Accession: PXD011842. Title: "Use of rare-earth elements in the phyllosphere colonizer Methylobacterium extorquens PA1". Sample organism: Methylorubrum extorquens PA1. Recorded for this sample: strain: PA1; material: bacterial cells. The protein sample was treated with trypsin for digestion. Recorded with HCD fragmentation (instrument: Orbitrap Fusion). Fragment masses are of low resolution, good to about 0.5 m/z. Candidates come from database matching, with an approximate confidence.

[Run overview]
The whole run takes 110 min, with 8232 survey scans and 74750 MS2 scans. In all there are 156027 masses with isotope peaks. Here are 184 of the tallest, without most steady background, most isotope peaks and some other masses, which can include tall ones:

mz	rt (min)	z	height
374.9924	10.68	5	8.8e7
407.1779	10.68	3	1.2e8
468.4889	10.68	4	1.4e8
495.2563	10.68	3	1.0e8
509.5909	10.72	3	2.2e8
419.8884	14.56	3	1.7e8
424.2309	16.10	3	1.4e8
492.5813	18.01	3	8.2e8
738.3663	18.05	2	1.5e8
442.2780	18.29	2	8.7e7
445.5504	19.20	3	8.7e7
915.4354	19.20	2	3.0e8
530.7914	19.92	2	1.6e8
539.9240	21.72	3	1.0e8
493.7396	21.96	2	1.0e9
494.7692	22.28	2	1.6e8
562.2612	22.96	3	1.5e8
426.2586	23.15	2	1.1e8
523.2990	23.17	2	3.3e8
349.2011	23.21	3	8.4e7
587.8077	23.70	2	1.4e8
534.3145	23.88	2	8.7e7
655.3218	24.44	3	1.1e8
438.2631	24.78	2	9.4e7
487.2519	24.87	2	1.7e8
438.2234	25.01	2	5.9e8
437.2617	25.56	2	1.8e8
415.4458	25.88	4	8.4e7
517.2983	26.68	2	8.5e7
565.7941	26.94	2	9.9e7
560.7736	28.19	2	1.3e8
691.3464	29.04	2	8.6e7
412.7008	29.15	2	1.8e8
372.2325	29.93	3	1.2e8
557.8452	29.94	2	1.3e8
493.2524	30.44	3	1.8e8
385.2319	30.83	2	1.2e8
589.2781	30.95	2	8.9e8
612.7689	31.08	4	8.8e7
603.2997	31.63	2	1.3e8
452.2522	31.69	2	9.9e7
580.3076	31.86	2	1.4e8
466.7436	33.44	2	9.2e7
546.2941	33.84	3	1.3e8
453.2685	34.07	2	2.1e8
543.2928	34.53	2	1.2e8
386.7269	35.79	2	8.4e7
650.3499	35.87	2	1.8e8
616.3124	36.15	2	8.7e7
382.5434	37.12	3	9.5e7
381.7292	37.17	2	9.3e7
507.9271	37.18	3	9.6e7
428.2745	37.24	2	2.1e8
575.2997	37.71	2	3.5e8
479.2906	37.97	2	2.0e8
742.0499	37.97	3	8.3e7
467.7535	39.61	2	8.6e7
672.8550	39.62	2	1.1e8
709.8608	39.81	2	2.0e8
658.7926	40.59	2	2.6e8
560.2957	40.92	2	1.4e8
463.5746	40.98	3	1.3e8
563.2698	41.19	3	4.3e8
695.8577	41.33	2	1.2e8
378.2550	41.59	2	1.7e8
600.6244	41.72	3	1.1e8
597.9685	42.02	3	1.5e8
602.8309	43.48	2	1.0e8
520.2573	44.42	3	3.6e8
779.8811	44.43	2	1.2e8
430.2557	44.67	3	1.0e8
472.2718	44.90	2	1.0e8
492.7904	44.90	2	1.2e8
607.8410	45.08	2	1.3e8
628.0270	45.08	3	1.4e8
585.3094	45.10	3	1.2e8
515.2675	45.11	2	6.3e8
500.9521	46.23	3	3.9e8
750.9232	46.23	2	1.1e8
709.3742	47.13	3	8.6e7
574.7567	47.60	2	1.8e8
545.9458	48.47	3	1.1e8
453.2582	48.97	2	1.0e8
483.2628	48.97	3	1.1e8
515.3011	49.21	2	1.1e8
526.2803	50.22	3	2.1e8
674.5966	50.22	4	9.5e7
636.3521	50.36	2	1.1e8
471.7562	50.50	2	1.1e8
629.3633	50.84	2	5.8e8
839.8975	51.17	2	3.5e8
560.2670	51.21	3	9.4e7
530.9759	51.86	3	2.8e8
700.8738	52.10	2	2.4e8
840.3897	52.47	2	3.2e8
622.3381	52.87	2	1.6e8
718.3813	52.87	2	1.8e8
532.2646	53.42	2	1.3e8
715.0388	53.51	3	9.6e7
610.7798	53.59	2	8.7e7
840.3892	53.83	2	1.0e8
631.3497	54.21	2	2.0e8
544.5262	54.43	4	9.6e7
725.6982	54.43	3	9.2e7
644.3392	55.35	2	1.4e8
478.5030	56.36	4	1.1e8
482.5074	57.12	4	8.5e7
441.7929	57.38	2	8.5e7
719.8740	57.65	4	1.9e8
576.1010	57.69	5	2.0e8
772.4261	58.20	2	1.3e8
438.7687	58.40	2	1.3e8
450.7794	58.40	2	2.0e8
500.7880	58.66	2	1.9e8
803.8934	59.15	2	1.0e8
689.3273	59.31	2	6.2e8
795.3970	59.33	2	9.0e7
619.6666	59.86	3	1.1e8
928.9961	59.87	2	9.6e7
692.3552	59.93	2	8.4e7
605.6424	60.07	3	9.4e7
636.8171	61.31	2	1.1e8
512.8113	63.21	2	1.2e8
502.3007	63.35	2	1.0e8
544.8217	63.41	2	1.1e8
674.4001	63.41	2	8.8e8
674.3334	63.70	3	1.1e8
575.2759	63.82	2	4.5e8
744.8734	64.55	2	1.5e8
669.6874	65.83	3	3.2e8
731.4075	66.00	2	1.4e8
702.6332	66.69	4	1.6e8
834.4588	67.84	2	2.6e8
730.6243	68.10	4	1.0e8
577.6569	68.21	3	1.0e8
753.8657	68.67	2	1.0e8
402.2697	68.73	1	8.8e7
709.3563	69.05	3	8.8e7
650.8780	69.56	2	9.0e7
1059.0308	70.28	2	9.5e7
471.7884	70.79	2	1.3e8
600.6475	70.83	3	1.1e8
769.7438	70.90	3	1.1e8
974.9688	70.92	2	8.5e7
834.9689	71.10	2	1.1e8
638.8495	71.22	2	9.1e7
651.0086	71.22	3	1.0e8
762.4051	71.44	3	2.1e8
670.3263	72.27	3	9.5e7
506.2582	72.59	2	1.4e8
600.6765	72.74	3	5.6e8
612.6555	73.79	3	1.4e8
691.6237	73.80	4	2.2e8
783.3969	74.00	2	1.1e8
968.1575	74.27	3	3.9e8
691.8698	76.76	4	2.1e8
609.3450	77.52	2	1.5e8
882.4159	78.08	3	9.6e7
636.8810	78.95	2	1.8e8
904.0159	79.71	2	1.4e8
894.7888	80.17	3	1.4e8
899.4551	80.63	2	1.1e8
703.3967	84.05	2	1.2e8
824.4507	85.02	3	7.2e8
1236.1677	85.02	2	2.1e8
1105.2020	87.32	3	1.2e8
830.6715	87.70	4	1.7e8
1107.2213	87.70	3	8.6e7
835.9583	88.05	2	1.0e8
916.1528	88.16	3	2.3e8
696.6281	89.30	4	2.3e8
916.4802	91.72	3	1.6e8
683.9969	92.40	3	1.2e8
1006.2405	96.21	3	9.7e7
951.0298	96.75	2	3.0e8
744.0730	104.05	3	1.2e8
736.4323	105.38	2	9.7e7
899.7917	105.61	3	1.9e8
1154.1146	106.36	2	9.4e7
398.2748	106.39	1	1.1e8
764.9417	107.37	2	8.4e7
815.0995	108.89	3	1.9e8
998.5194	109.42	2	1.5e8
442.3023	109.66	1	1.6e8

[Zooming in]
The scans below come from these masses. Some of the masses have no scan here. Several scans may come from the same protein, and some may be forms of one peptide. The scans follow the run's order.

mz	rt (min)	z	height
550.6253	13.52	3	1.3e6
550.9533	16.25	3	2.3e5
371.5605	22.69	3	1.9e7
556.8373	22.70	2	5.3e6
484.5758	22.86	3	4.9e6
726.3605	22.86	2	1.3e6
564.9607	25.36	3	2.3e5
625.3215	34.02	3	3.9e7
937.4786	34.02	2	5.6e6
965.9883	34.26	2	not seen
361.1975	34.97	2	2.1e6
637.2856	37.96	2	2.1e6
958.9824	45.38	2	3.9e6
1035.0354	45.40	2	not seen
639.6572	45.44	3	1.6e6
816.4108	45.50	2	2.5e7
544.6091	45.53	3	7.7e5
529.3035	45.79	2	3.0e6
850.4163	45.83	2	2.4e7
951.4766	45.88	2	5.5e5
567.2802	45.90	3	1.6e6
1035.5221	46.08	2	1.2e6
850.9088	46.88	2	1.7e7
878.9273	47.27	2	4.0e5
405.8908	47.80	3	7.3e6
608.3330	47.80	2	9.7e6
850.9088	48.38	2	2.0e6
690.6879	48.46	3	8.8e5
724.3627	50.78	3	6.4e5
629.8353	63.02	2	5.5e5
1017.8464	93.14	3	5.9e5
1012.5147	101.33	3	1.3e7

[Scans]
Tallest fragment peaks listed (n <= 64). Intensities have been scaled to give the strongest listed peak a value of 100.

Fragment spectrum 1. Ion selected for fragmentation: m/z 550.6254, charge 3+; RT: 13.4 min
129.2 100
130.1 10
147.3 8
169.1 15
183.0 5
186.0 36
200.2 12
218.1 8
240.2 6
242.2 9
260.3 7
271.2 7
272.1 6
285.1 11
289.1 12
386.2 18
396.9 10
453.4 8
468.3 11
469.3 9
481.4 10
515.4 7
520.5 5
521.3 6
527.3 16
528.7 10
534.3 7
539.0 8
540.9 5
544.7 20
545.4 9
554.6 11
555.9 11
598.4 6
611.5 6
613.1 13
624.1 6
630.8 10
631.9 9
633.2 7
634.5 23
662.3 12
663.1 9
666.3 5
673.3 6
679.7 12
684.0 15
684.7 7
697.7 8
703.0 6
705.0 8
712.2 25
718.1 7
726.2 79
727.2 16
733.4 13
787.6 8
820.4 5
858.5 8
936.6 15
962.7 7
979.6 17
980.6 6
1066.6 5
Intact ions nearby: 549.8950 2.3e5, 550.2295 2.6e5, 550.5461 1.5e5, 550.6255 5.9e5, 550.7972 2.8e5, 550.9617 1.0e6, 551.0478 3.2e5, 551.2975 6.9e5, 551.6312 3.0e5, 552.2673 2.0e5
Call: AKGALVDHAENGTPAAK
Assignment confidence: near certain, 98%
Alternative assignments: none found
Source protein: Probable periplasmic serine endoprotease DegP-like (degP, A0A1P8QMN7, Methylorubrum extorquens)
Fragment ions:
y1-H2O or b3^2 129.2
y1 147.3
b2 200.2
y2 218.1
b3-NH3 240.2
y3 289.1
y4 386.2
b8^2 396.9
y6-NH3 or y16^3 527.3
y11^2 555.9
y13^2 662.3
y15^2 726.2
y8 787.6
y9 858.5

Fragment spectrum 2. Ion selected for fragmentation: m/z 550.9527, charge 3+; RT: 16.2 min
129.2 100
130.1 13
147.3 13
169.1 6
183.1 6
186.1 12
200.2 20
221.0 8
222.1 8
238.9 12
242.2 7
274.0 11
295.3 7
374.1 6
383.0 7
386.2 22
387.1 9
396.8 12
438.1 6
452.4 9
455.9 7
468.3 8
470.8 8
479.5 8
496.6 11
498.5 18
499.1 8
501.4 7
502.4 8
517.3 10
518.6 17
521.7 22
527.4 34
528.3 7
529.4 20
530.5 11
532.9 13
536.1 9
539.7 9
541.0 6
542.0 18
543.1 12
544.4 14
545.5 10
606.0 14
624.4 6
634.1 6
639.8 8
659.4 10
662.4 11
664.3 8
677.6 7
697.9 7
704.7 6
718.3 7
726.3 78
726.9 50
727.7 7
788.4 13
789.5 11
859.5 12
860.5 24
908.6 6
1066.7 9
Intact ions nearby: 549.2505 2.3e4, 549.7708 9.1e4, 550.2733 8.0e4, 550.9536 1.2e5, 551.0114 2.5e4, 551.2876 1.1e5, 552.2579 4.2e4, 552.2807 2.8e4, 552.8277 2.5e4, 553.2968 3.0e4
Relative to scan 1, the neutral mass is about 0.98 Da heavier. The peaks in common include that scan's b2, b8^2, y1, y13^2 and y15^2.
Call: AKGALVDHAEN(+0.98)GTPAAK
Assignment confidence: very likely, 95%
Alternative assignments: none found
Source protein: Probable periplasmic serine endoprotease DegP-like (degP, A0A1P8QMN7, Methylorubrum extorquens)
Fragment ions:
y1-H2O or b3^2 129.2
y1 147.3
b2-NH3 183.1
b2 200.2
b8^2 396.8
y10^2 499.1
b16^3 502.4
y16^3 527.4
y6 544.4
y12^2 606.0
b13-H2O^2 624.4
y7 659.4
y13^2 662.4
y14^2 697.9
y15^2 726.3
y8 788.4
y9 859.5

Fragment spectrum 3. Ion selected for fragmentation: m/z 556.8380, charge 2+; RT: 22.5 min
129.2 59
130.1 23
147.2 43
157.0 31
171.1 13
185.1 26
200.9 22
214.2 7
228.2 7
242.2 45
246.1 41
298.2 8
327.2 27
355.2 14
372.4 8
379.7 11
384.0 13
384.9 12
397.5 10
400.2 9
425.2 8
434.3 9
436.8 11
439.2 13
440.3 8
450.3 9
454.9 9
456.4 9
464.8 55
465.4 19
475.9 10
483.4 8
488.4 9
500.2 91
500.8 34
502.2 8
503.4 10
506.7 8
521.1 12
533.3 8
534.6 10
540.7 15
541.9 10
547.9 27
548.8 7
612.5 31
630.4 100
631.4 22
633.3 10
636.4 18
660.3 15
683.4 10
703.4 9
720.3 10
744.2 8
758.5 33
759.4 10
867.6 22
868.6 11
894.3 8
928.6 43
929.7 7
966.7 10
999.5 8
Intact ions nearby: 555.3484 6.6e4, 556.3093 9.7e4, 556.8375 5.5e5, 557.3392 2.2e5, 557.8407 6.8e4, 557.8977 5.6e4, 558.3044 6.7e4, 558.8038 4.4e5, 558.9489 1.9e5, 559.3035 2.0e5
Call: IAGLKPGTEVK
Assignment confidence: near certain, 99%
Alternative assignments: none found
Source protein: Probable periplasmic serine endoprotease DegP-like (degP, A0A1P8QMN7, Methylorubrum extorquens)
Fragment ions:
y1-H2O 129.2
y1 147.2
a2 157.0
b2 185.1
a3 214.2
y2-H2O 228.2
b3 242.2
y2 246.1
a4 327.2
b4 355.2
y7^2 379.7
b9^2 434.3
y9^2 464.8
b5-H2O 465.4
b5 483.4
y10^2 500.2
y5 533.3
precursor-H2O^2 547.9
y6 630.4
y6 13C 631.4
y7 758.5
y7 13C 759.4
b9 867.6
b9 13C 868.6
y9 928.6
y9 13C 929.7
b10 966.7
y10 999.5

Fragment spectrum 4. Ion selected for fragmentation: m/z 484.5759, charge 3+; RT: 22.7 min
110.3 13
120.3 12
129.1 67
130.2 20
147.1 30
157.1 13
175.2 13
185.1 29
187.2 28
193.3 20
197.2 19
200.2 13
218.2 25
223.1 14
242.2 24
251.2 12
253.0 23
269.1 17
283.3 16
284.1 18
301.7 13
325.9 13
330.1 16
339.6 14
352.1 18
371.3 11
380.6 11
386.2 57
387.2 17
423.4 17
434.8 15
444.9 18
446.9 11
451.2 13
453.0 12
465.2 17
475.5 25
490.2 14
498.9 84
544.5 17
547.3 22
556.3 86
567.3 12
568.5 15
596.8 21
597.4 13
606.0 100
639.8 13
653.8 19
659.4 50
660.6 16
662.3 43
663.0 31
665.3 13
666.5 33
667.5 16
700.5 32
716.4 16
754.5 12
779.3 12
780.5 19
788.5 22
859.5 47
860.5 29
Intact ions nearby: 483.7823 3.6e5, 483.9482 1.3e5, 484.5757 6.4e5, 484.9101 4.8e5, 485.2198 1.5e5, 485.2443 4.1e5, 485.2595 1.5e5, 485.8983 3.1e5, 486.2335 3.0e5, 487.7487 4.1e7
Relative to scan 2, this peptide measures about 199.13 Da lighter. Recurring here: scan 2's y1, y6, y7, y8, y9, y10^2, y12^2 and y13^2.
Call: GALVDHAEN(+0.98)GTPAAK
Assignment confidence: near certain, 99%
Alternative assignments: none found
Source protein: Probable periplasmic serine endoprotease DegP-like (degP, A0A1P8QMN7, Methylorubrum extorquens)
Fragment ions:
b2 129.1
y1 147.1
y2-H2O 200.2
y2 218.2
b3 242.2
y4 386.2
y4 13C 387.2
y10^2 498.9
y6 544.5
y11^2 556.3
y12^2 606.0
y7 659.4
y7 13C 660.6
y13^2 662.3
y8 788.5
y9 859.5
y9 13C 860.5

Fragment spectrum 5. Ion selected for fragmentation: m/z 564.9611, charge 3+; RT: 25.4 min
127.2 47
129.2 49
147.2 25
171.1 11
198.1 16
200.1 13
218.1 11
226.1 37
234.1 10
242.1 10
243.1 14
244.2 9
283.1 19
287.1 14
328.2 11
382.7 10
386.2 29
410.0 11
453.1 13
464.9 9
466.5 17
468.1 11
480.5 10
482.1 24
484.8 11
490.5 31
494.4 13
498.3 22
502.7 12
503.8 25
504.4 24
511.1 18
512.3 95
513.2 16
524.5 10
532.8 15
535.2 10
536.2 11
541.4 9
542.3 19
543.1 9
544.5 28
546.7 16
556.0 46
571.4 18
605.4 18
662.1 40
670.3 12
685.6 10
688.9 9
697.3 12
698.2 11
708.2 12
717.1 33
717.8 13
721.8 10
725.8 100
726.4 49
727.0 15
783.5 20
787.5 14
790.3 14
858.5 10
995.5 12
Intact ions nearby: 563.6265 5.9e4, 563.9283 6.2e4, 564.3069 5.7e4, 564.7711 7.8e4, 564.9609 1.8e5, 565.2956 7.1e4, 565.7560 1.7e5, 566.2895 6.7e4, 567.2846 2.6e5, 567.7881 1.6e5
Compared with scan 1, the neutral mass is about 43.01 Da heavier. Recurring here: scan 1's y1, y2, y4, y8, y9, y11^2, y13^2 and y15^2. Shifted by that mass: scan 1's b2 to 243.1.
Call: AK(+43.01)GALVDHAENGTPAAK
Assignment confidence: likely, 80%
Alternative assignments: (+43.01)-AKGALVDHAENGTPAAK (long shot, 10%)
Source protein: Probable periplasmic serine endoprotease DegP-like (degP, A0A1P8QMN7, Methylorubrum extorquens)
Fragment ions for the first candidate:
y1-H2O 129.2
y1 147.2
y2-H2O 200.1
y2 218.1
b2-NH3 226.1
b2 243.1
y4 386.2
y10^2 498.3
y6 544.5
y11^2 556.0
y12^2 605.4
y13^2 662.1
y14^2 697.3
y15-H2O^2 717.1
y15^2 725.8
y8 787.5
y9 858.5
y10 995.5

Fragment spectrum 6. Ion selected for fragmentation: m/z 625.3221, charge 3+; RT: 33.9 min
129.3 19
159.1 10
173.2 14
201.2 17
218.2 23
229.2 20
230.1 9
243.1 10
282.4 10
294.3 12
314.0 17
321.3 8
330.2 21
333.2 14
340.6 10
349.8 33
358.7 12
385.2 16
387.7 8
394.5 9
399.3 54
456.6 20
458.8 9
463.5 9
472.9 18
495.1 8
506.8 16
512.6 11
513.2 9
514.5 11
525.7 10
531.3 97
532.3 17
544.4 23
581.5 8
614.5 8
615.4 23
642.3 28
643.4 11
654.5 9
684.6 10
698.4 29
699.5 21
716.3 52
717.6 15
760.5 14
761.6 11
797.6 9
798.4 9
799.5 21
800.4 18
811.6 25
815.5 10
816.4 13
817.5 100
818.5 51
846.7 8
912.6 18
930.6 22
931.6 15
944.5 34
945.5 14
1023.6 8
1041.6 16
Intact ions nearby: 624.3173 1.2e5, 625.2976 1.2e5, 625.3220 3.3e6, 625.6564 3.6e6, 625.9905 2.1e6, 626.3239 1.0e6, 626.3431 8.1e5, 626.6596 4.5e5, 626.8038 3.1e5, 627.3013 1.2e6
Call: GGKSDVATVELGTQPTDAK
Assignment confidence: near certain, 99%
Alternative assignments: none found
Source protein: Probable periplasmic serine endoprotease DegP-like (degP, A0A1P8QMN7, Methylorubrum extorquens)
Fragment ions:
y2-NH3 201.2
y2 218.2
b3 243.1
y3 333.2
b9-H2O^2 399.3
b10^2 472.9
y5 531.3
y5 13C 532.3
b6 544.4
b7 615.4
y6-NH3 642.3
y6-NH3 13C 643.4
b8-H2O 698.4
b8 716.3
y7 760.5
b9 815.5
y16^2 816.4
y8 817.5
y8 13C 818.5
y9 930.6
y9 13C 931.6
b10 944.5
b10 13C 945.5

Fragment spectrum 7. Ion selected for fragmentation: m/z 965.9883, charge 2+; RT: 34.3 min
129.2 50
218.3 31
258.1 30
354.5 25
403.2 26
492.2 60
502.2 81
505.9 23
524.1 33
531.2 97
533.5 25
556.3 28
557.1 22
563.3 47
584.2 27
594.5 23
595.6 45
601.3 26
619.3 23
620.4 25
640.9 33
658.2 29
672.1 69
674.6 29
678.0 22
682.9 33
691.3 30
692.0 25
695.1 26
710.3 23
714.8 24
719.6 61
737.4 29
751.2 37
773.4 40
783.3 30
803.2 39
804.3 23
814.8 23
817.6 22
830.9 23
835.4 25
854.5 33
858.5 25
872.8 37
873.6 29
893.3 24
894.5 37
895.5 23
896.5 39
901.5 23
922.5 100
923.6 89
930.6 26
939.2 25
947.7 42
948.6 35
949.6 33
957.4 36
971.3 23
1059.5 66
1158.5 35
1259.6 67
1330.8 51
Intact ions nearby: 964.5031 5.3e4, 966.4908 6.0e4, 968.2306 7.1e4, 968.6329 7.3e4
Against scan 6, the neutral mass is about 57.02 Da heavier. Shared peaks include scan 6's y2, y5 and y9. Shifted by that mass: that scan's b6 to 601.3, b8 to 773.4.
Call: (+57.02)-GGKSDVATVELGTQPTDAK
Assignment confidence: toss-up, 55%
Alternative assignments: none found
Source protein: Probable periplasmic serine endoprotease DegP-like (degP, A0A1P8QMN7, Methylorubrum extorquens), if the peptide is right
Fragment ions:
y1-H2O 129.2
y2 218.3
b5 502.2
y5 531.2
b6-NH3 584.2
b6 601.3
b8 773.4
b9-H2O 854.5
y9 930.6
y10 1059.5
y11 1158.5
y12 1259.6
y13 1330.8

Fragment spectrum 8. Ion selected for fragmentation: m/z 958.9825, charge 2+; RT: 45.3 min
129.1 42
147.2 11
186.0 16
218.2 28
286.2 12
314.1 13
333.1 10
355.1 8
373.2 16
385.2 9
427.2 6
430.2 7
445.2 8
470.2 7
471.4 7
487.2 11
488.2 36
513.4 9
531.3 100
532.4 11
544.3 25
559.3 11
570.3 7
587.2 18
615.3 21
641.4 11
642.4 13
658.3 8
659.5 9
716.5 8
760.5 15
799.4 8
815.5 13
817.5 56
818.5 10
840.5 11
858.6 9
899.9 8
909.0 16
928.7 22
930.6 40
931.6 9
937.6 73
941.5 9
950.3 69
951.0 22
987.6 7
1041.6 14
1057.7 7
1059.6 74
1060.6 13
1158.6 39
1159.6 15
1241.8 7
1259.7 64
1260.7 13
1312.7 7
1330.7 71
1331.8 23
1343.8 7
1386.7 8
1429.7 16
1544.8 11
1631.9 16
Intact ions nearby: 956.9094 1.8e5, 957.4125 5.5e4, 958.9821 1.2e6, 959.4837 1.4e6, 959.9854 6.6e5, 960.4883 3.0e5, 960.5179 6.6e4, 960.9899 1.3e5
Against scan 6, this peptide measures about 43.01 Da heavier. Shared peaks include scan 6's y2, y3, y5, y7, y8 and y9. Shifted by that mass: that scan's b3 to 286.2, b6 to 587.2, b7 to 658.3, b9 to 858.6, b10 to 987.6.
Call: GGK(+43.01)SDVATVELGTQPTDAK
Assignment confidence: likely, 75%
Alternative assignments: (+43.01)-GGKSDVATVELGTQPTDAK (long shot, 15%)
Source protein: Probable periplasmic serine endoprotease DegP-like (degP, A0A1P8QMN7, Methylorubrum extorquens)
Fragment ions for the first candidate:
y1-H2O 129.1
y1 147.2
y2 218.2
b3 286.2
y3 333.1
b4-H2O 355.1
b4 373.2
b5-H2O 470.2
b5-NH3 471.4
b5 488.2
y5-H2O 513.4
y5 531.3
y5 13C 532.4
a6 559.3
b6-NH3 570.3
b6 587.2
y6-H2O or b7-NH3 641.4
y6-NH3 642.4
b7 658.3
y6 659.5
y7 760.5
y8-H2O 799.4
y8 817.5
y8 13C 818.5
b9-H2O 840.5
b9 858.6
y9 930.6
y9 13C 931.6
precursor-H2O^2 950.3
b10 987.6
y10-H2O 1041.6
y10 1059.6
y10 13C 1060.6
y11 1158.6
y11 13C 1159.6
y12 1259.7
y12 13C 1260.7
y13-H2O 1312.7
y13 1330.7
y13 13C 1331.8
b14 1386.7
y14 1429.7
y15 1544.8
y16 1631.9

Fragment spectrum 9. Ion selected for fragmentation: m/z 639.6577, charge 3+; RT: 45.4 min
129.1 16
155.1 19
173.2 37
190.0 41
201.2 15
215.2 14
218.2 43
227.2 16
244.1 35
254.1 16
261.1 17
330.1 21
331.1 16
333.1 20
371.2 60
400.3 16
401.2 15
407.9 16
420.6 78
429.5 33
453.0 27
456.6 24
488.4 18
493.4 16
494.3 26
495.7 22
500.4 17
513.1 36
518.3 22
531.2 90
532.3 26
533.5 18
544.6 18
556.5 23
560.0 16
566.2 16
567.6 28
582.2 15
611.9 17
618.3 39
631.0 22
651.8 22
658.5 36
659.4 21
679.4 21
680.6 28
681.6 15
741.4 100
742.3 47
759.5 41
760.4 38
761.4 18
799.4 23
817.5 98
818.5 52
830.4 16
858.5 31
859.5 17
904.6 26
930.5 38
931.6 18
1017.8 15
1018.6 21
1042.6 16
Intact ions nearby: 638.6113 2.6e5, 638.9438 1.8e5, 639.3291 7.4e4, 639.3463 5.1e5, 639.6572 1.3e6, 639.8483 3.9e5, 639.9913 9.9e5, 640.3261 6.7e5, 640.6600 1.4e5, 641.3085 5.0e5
Compared with scan 6, this peptide measures about 43.01 Da heavier. Shared peaks include scan 6's y2, y3, y5, y7, y8 and y9. Moved by the same mass, divided by the ion's charge: that scan's b8 to 759.5, b9 to 858.5, b10^2 to 494.3.
Call: (+43.01)-GGKSDVATVELGTQPTDAK
Assignment confidence: toss-up, 60%
Alternative assignments: GGK(+43.01)SDVATVELGTQPTDAK (long shot, 20%)
Source protein: Probable periplasmic serine endoprotease DegP-like (degP, A0A1P8QMN7, Methylorubrum extorquens), if the peptide is right
Fragment ions for the first candidate:
y2-NH3 201.2
y2 218.2
y3 333.1
b9^2 429.5
b5 488.4
b10^2 494.3
y5 531.2
y5 13C 532.3
y6 659.4
b8-H2O 741.4
b8-H2O 13C 742.3
b8 759.5
y7 760.4
y7 13C 761.4
y8-H2O 799.4
y8 817.5
y8 13C 818.5
b9 858.5
b9 13C 859.5
y9 930.5
y9 13C 931.6
y10-NH3 1042.6

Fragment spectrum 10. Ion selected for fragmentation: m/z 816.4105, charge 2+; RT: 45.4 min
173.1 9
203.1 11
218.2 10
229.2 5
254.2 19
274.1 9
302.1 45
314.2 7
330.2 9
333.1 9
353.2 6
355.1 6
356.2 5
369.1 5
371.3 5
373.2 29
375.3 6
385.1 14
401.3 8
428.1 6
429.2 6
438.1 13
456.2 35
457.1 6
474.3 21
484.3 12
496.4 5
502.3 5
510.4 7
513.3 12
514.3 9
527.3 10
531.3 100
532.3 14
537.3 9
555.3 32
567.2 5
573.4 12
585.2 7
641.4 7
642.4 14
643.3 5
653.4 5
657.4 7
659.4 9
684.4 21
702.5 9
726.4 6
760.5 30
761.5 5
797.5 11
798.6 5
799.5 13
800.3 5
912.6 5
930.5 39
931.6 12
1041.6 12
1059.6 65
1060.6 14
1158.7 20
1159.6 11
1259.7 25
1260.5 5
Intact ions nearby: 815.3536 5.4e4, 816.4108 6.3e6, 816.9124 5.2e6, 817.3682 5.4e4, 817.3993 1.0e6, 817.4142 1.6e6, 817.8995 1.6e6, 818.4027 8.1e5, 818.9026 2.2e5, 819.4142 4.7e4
Compared with scan 6, the neutral mass is about 242.14 Da lighter. Shared peaks include scan 6's y2, y3, y5, y7 and y9. Moved by the same mass: that scan's b6 to 302.1 (b3 here), b7 to 373.2 (b4 here), b8 to 474.3 (b5 here), b9 to 573.4 (b6 here), b10 to 702.5 (b7 here).
Call: SDVATVELGTQPTDAK
Assignment confidence: near certain, 99%
Alternative assignments: none found
Source protein: Probable periplasmic serine endoprotease DegP-like (degP, A0A1P8QMN7, Methylorubrum extorquens)
Fragment ions:
b2 203.1
y2 218.2
a3 274.1
b3 302.1
y3 333.1
b4-H2O 355.1
b4 373.2
b5-H2O 456.2
b5-H2O 13C 457.1
b5 474.3
y5-H2O 513.3
y5 531.3
y5 13C 532.3
b6-H2O 555.3
b6 573.4
y6-H2O 641.4
y6-NH3 642.4
y6-NH3 13C 643.3
y6 659.4
b7-H2O 684.4
b7 702.5
y7 760.5
y7 13C 761.5
b8-H2O 797.5
b8-H2O 13C 798.6
y8-H2O 799.5
y9-H2O 912.6
y9 930.5
y9 13C 931.6
y10-H2O 1041.6
y10 1059.6
y10 13C 1060.6
y11 1158.7
y11 13C 1159.6
y12 1259.7
y12 13C 1260.5

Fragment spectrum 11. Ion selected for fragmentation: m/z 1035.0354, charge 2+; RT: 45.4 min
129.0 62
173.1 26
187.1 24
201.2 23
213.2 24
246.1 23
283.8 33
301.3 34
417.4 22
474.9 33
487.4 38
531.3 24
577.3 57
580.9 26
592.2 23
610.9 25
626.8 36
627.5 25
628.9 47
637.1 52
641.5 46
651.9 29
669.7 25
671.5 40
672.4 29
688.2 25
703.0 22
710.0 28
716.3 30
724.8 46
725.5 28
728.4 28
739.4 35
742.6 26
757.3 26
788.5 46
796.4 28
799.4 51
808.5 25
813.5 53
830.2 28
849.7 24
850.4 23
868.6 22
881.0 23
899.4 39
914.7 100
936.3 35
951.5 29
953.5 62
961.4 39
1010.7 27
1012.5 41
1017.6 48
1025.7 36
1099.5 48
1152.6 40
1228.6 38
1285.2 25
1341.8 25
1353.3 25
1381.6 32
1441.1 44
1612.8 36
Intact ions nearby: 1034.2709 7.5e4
Call: AGLKSGDVIESVNGAPVNDAR
Assignment confidence: near certain, 99%
Alternative assignments: none found
Source protein: Probable periplasmic serine endoprotease DegP-like (degP, A0A1P8QMN7, Methylorubrum extorquens)
Fragment ions:
b2 129.0
y2 246.1
y4 474.9
y6 or y13^2 671.5
b8 728.4
y7 742.6
y8 799.4
a9 813.5
y17^2 850.4
y18^2 914.7
y10 1012.5
precursor-H2O^2 1025.7
y11 1099.5
y12 1228.6
y13 1341.8
y14 1441.1
y16 1612.8

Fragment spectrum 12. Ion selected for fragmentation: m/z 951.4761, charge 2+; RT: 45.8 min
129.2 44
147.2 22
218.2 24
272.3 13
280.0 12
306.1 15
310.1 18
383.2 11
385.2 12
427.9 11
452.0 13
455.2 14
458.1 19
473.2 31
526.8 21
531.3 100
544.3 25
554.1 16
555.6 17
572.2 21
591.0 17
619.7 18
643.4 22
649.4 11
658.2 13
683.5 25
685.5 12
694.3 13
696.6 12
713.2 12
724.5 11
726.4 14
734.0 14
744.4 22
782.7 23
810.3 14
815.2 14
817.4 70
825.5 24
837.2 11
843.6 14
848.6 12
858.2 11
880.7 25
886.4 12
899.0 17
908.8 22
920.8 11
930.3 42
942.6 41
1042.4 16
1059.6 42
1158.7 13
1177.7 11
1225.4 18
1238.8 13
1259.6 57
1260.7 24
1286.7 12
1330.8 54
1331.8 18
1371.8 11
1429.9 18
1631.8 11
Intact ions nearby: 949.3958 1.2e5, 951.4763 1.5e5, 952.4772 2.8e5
Compared with scan 6, this peptide measures about 27.99 Da heavier. Recurring here: scan 6's y2, y5 and y8. Shifted by that mass: scan 6's b6 to 572.2, b7 to 643.4, b8 to 744.4, b9 to 843.6.
Call: (+27.99)-GGKSDVATVELGTQPTDAK
Assignment confidence: likely, 65%
Alternative assignments: GGK(+27.99)SDVATVELGTQPTDAK (long shot, 5%)
Source protein: Probable periplasmic serine endoprotease DegP-like (degP, A0A1P8QMN7, Methylorubrum extorquens), if the peptide is right
Fragment ions for the first candidate:
y1-H2O 129.2
y1 147.2
y2 218.2
b5-H2O 455.2
b5 473.2
y5 531.3
a6 544.3
b6 572.2
b7 643.4
b8-H2O 726.4
b8 744.4
y8 817.4
b9-H2O 825.5
b9 843.6
y17^2 880.7
precursor-H2O^2 942.6
y10 1059.6
y11 1158.7
y12 1259.6
y12 13C 1260.7
y13 1330.8
y13 13C 1331.8
b14 1371.8
y14 1429.9
y16 1631.8

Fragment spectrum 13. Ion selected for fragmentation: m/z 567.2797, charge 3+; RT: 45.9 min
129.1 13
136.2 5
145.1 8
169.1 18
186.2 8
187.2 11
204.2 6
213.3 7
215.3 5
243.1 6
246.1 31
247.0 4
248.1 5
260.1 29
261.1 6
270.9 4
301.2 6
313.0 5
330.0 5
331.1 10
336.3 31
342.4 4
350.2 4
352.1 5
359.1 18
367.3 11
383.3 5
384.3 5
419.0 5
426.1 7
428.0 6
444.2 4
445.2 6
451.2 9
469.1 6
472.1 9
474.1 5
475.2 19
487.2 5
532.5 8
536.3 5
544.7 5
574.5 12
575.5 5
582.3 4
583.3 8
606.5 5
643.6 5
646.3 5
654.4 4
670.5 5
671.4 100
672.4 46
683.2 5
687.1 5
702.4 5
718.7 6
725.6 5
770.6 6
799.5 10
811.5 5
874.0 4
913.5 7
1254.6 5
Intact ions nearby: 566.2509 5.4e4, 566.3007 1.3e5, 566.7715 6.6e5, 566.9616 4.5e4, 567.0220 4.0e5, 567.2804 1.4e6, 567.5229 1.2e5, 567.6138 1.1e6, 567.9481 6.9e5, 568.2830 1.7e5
Relative to scan 11, the neutral mass is about 369.24 Da lighter. Shared peaks include scan 11's y2, y4 and y8. Moved by the same mass: that scan's b8 to 359.1 (b4 here).
Call: SGDVIESVNGAPVNDAR
Assignment confidence: near certain, 99%
Alternative assignments: none found
Source protein: Probable periplasmic serine endoprotease DegP-like (degP, A0A1P8QMN7, Methylorubrum extorquens)
Fragment ions:
b2 145.1
y2 246.1
b3 260.1
a4 331.1
y6^2 336.3
b4 359.1
b9^2 451.2
b5 472.1
y4 475.2
y5 574.5
y5 13C 575.5
b6-H2O 583.3
y6-NH3 654.4
y6 671.4
y6 13C 672.4
y8 799.5
y9 913.5

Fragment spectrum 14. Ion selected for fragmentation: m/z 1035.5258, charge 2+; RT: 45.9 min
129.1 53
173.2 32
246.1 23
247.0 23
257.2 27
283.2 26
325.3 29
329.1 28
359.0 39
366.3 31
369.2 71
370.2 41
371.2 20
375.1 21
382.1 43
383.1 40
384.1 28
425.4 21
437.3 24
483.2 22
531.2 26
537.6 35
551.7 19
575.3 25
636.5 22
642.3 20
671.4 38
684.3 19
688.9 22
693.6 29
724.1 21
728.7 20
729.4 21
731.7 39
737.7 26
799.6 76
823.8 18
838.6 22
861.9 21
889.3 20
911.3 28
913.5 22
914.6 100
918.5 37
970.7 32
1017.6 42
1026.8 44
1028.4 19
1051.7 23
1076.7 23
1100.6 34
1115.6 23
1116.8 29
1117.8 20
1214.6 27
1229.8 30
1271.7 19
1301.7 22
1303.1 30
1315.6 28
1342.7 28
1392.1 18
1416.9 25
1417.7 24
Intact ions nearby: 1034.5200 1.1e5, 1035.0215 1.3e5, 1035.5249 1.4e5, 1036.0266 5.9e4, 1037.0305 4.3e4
Against scan 11, this peptide measures about 0.98 Da heavier. The peaks in common include that scan's b2, b8, y2 and y8.
Call: AGLKSGDVIESVN(+0.98)GAPVNDAR
Assignment confidence: likely, 80%
Alternative assignments: none found
Source protein: Probable periplasmic serine endoprotease DegP-like (degP, A0A1P8QMN7, Methylorubrum extorquens), if the peptide is right
Fragment ions:
b2 129.1
y2 246.1
b13^2 636.5
y6 671.4
b8 728.7
y8 799.6
y9 914.6
b10 970.7
precursor-H2O^2 1026.8
y11 1100.6
y12 1229.8
b13 1271.7
y13 1342.7

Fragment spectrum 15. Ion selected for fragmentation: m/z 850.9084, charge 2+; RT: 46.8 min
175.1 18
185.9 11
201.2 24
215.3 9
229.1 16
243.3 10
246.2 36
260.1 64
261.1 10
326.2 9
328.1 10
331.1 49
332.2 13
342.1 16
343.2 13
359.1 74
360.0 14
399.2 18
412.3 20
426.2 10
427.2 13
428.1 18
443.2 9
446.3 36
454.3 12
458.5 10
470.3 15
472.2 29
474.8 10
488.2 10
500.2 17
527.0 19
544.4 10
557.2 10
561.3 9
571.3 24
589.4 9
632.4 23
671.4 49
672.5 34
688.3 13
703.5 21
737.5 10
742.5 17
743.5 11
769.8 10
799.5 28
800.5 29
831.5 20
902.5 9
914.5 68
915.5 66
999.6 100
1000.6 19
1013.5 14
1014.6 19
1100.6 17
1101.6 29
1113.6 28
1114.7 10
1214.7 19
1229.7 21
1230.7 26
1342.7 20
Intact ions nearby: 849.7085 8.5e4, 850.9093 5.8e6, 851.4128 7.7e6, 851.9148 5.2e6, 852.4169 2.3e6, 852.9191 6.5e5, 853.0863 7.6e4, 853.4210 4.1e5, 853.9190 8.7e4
Relative to scan 13, this peptide measures about 0.98 Da heavier. Shared peaks include scan 13's b3, b4, b5, y2, y6 and y8.
Call: SGDVIESVN(+0.98)GAPVNDAR
Assignment confidence: very likely, 95%
Alternative assignments: none found
Source protein: Probable periplasmic serine endoprotease DegP-like (degP, A0A1P8QMN7, Methylorubrum extorquens)
Fragment ions:
y1 175.1
y2 246.2
b3 260.1
b4 359.1
b4 13C 360.0
b5-H2O 454.3
b5 472.2
y6 671.4
b7 688.3
y7 742.5
y8 799.5
b9 902.5
y9 914.5
y10 1013.5
y11 1100.6
y12 1229.7
y13 1342.7

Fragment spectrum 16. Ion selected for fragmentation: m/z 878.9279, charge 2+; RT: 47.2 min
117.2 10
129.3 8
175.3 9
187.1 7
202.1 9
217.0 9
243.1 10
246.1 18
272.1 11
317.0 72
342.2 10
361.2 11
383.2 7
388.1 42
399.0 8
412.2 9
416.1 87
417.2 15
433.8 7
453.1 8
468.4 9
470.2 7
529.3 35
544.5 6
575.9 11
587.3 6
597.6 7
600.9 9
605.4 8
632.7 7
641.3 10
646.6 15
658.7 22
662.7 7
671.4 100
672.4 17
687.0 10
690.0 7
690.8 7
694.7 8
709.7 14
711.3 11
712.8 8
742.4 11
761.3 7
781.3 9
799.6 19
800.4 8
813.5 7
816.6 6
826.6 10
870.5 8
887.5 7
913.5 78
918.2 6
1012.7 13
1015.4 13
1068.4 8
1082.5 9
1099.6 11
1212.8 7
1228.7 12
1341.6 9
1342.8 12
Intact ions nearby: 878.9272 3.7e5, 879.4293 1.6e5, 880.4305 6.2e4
Relative to scan 13, this peptide measures about 57.02 Da heavier. The peaks in common include scan 13's y2, y6, y8 and y9. Moved by the same mass: that scan's b2 to 202.1, b3 to 317.0, b4 to 416.1, b5 to 529.3.
Call: (+57.02)-SGDVIESVNGAPVNDAR
Assignment confidence: likely, 75%
Alternative assignments: none found
Source protein: Probable periplasmic serine endoprotease DegP-like (degP, A0A1P8QMN7, Methylorubrum extorquens), if the peptide is right
Fragment ions:
a1 117.2
y1 175.3
b2 202.1
y2 246.1
b3 317.0
y3 361.2
a4 388.1
b4 416.1
b4 13C 417.2
b5 529.3
y6 671.4
y6 13C 672.4
y7 742.4
y8 799.6
a8 816.6
y9 913.5
y10 1012.7
b10 1015.4
b11-H2O 1068.4
y11 1099.6
y12 1228.7
y13 1341.6

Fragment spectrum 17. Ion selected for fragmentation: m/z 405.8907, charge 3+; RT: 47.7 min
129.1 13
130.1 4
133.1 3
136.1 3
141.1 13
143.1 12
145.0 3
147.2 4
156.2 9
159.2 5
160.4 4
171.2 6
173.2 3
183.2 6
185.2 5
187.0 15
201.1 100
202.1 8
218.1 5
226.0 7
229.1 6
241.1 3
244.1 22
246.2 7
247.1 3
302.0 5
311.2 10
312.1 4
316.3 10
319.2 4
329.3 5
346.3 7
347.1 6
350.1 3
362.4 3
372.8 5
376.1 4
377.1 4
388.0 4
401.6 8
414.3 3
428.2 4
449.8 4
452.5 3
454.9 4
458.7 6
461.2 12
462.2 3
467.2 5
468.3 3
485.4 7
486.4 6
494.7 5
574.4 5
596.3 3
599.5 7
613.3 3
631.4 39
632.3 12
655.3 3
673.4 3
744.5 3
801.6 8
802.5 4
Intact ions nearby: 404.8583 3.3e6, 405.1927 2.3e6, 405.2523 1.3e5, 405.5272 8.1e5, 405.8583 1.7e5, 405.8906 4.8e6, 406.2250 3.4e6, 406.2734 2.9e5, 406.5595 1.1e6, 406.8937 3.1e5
Call: DIADGLGLDKAK
Assignment confidence: near certain, 99%
Alternative assignments: none found
Source protein: Probable periplasmic serine endoprotease DegP-like (degP, A0A1P8QMN7, Methylorubrum extorquens)
Fragment ions:
y1-H2O 129.1
y1 147.2
a2 201.1
y2 218.1
b2 229.1
y6^2 316.3
y3 346.3
y7^2 372.8
y8^2 401.6
y9^2 458.7
y4 461.2
y4 13C 462.2
y5 574.4
y6 631.4
y6 13C 632.3
y7 744.5

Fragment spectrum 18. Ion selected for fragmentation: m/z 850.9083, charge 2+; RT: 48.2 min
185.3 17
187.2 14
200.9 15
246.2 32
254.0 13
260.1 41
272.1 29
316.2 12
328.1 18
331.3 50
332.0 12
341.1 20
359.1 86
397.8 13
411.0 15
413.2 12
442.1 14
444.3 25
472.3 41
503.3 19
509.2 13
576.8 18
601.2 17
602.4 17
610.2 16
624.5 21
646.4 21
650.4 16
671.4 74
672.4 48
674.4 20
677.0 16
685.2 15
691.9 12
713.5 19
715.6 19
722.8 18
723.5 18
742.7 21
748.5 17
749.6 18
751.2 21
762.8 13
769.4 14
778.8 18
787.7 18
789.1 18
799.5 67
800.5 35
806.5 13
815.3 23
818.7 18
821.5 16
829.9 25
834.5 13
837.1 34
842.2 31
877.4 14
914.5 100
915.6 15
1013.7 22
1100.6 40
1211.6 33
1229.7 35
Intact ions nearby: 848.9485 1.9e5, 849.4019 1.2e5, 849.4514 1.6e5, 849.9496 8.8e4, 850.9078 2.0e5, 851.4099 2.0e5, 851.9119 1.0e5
Same precursor as scan 15. The peaks in common include scan 15's y2, y6, y7, y8, y9, y10, y11 and y12.
Call: SGDVIESVN(+0.98)GAPVNDAR
Assignment confidence: very likely, 95%
Alternative assignments: none found
Source protein: Probable periplasmic serine endoprotease DegP-like (degP, A0A1P8QMN7, Methylorubrum extorquens)
Fragment ions:
y2 246.2
b3 260.1
a4 331.3
b4-H2O 341.1
b4 359.1
a5 444.3
b5 472.3
b6 601.2
y6 671.4
y7 742.7
b8-H2O 769.4
b8 787.7
y8 799.5
y8 13C 800.5
precursor-H2O^2 842.2
y9 914.5
y9 13C 915.6
y10 1013.7
y11 1100.6
y12 1229.7

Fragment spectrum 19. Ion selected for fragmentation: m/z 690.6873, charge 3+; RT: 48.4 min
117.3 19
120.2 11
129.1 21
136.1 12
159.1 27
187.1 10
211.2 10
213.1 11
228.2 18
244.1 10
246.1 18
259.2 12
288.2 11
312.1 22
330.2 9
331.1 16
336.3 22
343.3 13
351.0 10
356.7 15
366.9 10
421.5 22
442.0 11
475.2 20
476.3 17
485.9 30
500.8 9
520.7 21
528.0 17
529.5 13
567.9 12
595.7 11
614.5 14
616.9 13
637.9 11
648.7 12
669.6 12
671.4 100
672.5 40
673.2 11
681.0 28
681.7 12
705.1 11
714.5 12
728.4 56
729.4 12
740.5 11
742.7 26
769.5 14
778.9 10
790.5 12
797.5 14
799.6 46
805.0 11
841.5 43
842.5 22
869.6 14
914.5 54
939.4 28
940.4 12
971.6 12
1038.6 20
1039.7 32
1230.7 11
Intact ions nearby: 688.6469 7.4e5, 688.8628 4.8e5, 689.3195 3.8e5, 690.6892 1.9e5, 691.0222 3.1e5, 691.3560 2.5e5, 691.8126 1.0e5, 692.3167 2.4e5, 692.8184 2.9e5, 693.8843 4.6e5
Against scan 11, the neutral mass is about 0.98 Da heavier. Recurring here: scan 11's b2, b8, y2, y4 and y8.
Call: AGLKSGDVIESVN(+0.98)GAPVNDAR
Assignment confidence: near certain, 98%
Alternative assignments: none found
Source protein: Probable periplasmic serine endoprotease DegP-like (degP, A0A1P8QMN7, Methylorubrum extorquens)
Fragment ions:
b2 129.1
y2-H2O 228.2
y2 246.1
y6^2 336.3
b9^2 421.5
y4 475.2
b10^2 485.9
b11^2 529.5
y6 671.4
y6 13C 672.5
b8 728.4
b8 13C 729.4
y15^2 778.9
y8 799.6
b9 841.5
b9 13C 842.5
y9 914.5
y19^2 971.6
b11-H2O 1039.7

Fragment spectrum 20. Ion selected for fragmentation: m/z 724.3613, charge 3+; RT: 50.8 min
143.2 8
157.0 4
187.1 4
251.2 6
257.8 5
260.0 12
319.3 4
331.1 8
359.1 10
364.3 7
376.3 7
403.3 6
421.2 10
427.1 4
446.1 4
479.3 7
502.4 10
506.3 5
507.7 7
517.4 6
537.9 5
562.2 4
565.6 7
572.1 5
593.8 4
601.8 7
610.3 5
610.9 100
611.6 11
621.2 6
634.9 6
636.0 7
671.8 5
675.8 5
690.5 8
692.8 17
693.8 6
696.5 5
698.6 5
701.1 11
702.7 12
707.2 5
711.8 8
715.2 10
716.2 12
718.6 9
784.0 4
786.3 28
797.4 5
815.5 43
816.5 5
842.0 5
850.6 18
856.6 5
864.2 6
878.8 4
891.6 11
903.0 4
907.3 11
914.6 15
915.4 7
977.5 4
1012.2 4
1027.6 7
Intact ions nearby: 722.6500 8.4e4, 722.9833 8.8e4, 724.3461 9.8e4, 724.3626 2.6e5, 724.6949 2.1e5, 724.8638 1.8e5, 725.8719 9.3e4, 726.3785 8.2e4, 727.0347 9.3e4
Call: SGDVIESVNGAPVNDARDLSR
Assignment confidence: very likely, 90%
Alternative assignments: none found
Source protein: Probable periplasmic serine endoprotease DegP-like (degP, A0A1P8QMN7, Methylorubrum extorquens)
Fragment ions:
b3 260.0
b4 359.1
y12^2 636.0
y13^2 692.8
precursor-H2O^3 718.6
y15^2 786.3
y7-NH3 815.5
y7-NH3 13C 816.5
y16^2 850.6
y17^2 907.3
y9-H2O 1027.6

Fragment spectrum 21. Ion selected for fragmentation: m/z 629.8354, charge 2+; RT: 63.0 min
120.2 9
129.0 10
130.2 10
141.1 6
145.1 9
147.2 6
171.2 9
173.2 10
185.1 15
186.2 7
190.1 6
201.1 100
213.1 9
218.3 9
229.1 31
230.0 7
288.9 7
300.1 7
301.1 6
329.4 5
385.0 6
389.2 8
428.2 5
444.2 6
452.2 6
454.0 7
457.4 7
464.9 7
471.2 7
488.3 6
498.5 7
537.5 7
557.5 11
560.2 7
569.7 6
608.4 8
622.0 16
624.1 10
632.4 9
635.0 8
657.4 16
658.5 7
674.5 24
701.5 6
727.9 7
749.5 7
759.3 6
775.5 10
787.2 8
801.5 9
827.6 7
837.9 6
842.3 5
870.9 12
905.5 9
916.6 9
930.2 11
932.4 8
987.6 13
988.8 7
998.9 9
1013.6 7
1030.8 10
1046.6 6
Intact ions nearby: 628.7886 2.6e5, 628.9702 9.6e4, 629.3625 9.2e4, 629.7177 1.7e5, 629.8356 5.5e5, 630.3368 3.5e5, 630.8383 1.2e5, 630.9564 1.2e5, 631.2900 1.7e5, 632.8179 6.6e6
Compared with scan 17, the neutral mass is about 43.01 Da heavier. Recurring here: scan 17's b2, y1 and y2. Shifted by that mass: scan 17's y3 to 389.2, y6 to 674.5.
Call: DIADGLGLDK(+43.01)AK
Assignment confidence: very likely, 90%
Alternative assignments: none found
Source protein: Probable periplasmic serine endoprotease DegP-like (degP, A0A1P8QMN7, Methylorubrum extorquens)
Fragment ions:
y1-H2O 129.0
y1-NH3 130.2
y1 147.2
a2 201.1
y2 218.3
b2 229.1
b3 300.1
y3 389.2
a5 444.2
y6-NH3 657.4
y6-NH3 13C 658.5
y6 674.5
y8-NH3 827.6
y10 1030.8

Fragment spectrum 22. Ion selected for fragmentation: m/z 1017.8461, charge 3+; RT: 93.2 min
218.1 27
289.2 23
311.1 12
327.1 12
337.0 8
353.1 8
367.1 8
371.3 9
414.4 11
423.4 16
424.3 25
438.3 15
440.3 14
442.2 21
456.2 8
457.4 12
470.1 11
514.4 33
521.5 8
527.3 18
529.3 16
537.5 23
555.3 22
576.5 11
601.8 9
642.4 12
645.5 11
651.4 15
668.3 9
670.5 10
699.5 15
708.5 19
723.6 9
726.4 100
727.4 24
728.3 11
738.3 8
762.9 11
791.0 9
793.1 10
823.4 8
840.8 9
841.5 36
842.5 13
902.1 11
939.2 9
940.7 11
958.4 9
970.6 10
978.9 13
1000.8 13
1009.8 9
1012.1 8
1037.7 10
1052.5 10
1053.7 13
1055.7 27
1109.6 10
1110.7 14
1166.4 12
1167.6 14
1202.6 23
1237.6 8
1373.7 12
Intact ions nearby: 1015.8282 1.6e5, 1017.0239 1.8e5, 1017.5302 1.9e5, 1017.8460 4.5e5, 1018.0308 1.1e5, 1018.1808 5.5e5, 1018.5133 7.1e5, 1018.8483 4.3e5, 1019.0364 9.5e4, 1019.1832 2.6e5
Call: LGLSLAPASEIGLGDEGVAVM(+15.99)DVDPDGPAAAK
Assignment confidence: toss-up, 50%
Alternative assignments: LGLSLAPASELGLGDEGVAVM(+15.99)DVDPDGPAAAK (toss-up, 50%)
Source protein: Probable periplasmic serine endoprotease DegP-like (degP, A0A1P8QMN7, Methylorubrum extorquens)
Fragment ions for the first candidate:
y2 218.1
y3 289.2
b4 371.3
y5-NH3 440.3
y5 457.4
y6 514.4
b6-H2O 537.5
b6 555.3
y12^2 601.8
y13^2 651.4
b8 723.6
y8 726.4
y8 13C 727.4
b17^2 791.0
y9-H2O 823.4
b18^2 840.8
y9 841.5
y9 13C 842.5
y10 940.7
y21^2 1000.8
precursor-H2O^3 1012.1
b11 1052.5
y11 1055.7
b12 1109.6
y12 1202.6

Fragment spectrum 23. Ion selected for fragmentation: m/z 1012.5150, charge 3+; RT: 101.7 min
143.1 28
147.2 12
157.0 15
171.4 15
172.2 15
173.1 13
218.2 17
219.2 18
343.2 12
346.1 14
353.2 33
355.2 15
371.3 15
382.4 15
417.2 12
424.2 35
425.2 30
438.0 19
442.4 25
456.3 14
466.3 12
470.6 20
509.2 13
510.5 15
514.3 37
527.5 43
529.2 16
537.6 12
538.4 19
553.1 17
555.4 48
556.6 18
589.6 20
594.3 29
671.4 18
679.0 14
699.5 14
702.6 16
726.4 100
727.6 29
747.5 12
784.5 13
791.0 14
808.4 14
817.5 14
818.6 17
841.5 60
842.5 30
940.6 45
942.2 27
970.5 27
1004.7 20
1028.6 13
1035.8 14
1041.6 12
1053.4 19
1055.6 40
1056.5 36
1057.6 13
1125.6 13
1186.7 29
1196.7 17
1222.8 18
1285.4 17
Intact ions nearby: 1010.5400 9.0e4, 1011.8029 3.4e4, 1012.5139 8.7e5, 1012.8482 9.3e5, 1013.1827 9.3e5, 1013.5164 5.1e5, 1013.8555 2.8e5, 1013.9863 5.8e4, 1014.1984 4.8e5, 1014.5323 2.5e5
Call: LGLSLAPASEIGLGDEGVAVMDVDPDGPAAAK
Assignment confidence: toss-up, 45%
Alternative assignments: LGLSLAPASELGLGDEGVAVMDVDPDGPAAAK (toss-up, 45%)
Source protein: Probable periplasmic serine endoprotease DegP-like (degP, A0A1P8QMN7, Methylorubrum extorquens)
Fragment ions for the first candidate:
y1 147.2
y2 218.2
y4-NH3 or a4 343.2
b4-H2O 353.2
b4 371.3
y6 514.3
b6 555.4
b6 13C 556.6
y14^2 679.0
y8 726.4
b17^2 791.0
y9 841.5
y9 13C 842.5
y10 940.6
y11 1055.6
y12 1186.7
b13 1222.8

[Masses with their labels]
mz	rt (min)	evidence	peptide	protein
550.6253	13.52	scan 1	AKGALVDHAENGTPAAK	degP
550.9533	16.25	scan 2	AKGALVDHAEN(+0.98)GTPAAK	degP
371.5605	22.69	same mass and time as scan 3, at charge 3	IAGLKPGTEVK	degP
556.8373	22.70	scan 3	IAGLKPGTEVK	degP
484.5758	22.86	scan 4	GALVDHAEN(+0.98)GTPAAK	degP
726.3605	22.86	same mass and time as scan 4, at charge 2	GALVDHAEN(+0.98)GTPAAK	degP
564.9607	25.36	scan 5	AK(+43.01)GALVDHAENGTPAAK (site uncertain)	degP
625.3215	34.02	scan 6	GGKSDVATVELGTQPTDAK	degP
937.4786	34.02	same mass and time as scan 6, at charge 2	GGKSDVATVELGTQPTDAK	degP
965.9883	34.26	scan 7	(+57.02)-GGKSDVATVELGTQPTDAK (uncertain)	degP, if the peptide is right
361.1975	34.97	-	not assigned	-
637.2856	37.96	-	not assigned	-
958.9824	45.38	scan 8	GGK(+43.01)SDVATVELGTQPTDAK (site uncertain)	degP
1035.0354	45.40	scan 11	AGLKSGDVIESVNGAPVNDAR	degP
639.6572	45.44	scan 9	(+43.01)-GGKSDVATVELGTQPTDAK (uncertain)	degP, if the peptide is right
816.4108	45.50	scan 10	SDVATVELGTQPTDAK	degP
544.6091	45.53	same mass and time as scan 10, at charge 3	SDVATVELGTQPTDAK	degP
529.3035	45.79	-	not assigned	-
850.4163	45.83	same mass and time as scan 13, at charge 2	SGDVIESVNGAPVNDAR	degP
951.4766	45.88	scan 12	(+27.99)-GGKSDVATVELGTQPTDAK (uncertain)	degP, if the peptide is right
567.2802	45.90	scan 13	SGDVIESVNGAPVNDAR	degP
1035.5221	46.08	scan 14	AGLKSGDVIESVN(+0.98)GAPVNDAR (uncertain)	degP, if the peptide is right
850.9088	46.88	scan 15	SGDVIESVN(+0.98)GAPVNDAR	degP
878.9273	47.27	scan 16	(+57.02)-SGDVIESVNGAPVNDAR (uncertain)	degP, if the peptide is right
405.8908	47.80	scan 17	DIADGLGLDKAK	degP
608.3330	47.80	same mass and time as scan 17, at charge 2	DIADGLGLDKAK	degP
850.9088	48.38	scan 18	SGDVIESVN(+0.98)GAPVNDAR	degP
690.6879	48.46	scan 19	AGLKSGDVIESVN(+0.98)GAPVNDAR	degP
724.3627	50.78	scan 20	SGDVIESVNGAPVNDARDLSR	degP
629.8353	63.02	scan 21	DIADGLGLDK(+43.01)AK	degP
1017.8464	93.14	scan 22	LGLSLAPASEIGLGDEGVAVM(+15.99)DVDPDGPAAAK (I or L uncertain)	degP
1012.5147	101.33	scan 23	LGLSLAPASEIGLGDEGVAVMDVDPDGPAAAK (I or L uncertain)	degP

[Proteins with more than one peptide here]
- Scans 1, 2, 3, 4, 5, 6, 8, 10, 11, 13, 15, 17, 18, 19, 20, 21, 22 and 23: 10 peptides of Probable periplasmic serine endoprotease DegP-like (degP, A0A1P8QMN7, Methylorubrum extorquens). These scans cover residues 310-361, 363-373, 379-397 and 412-443 of its 503 residues. Scans 7, 9, 12, 14 and 16 may belong here too.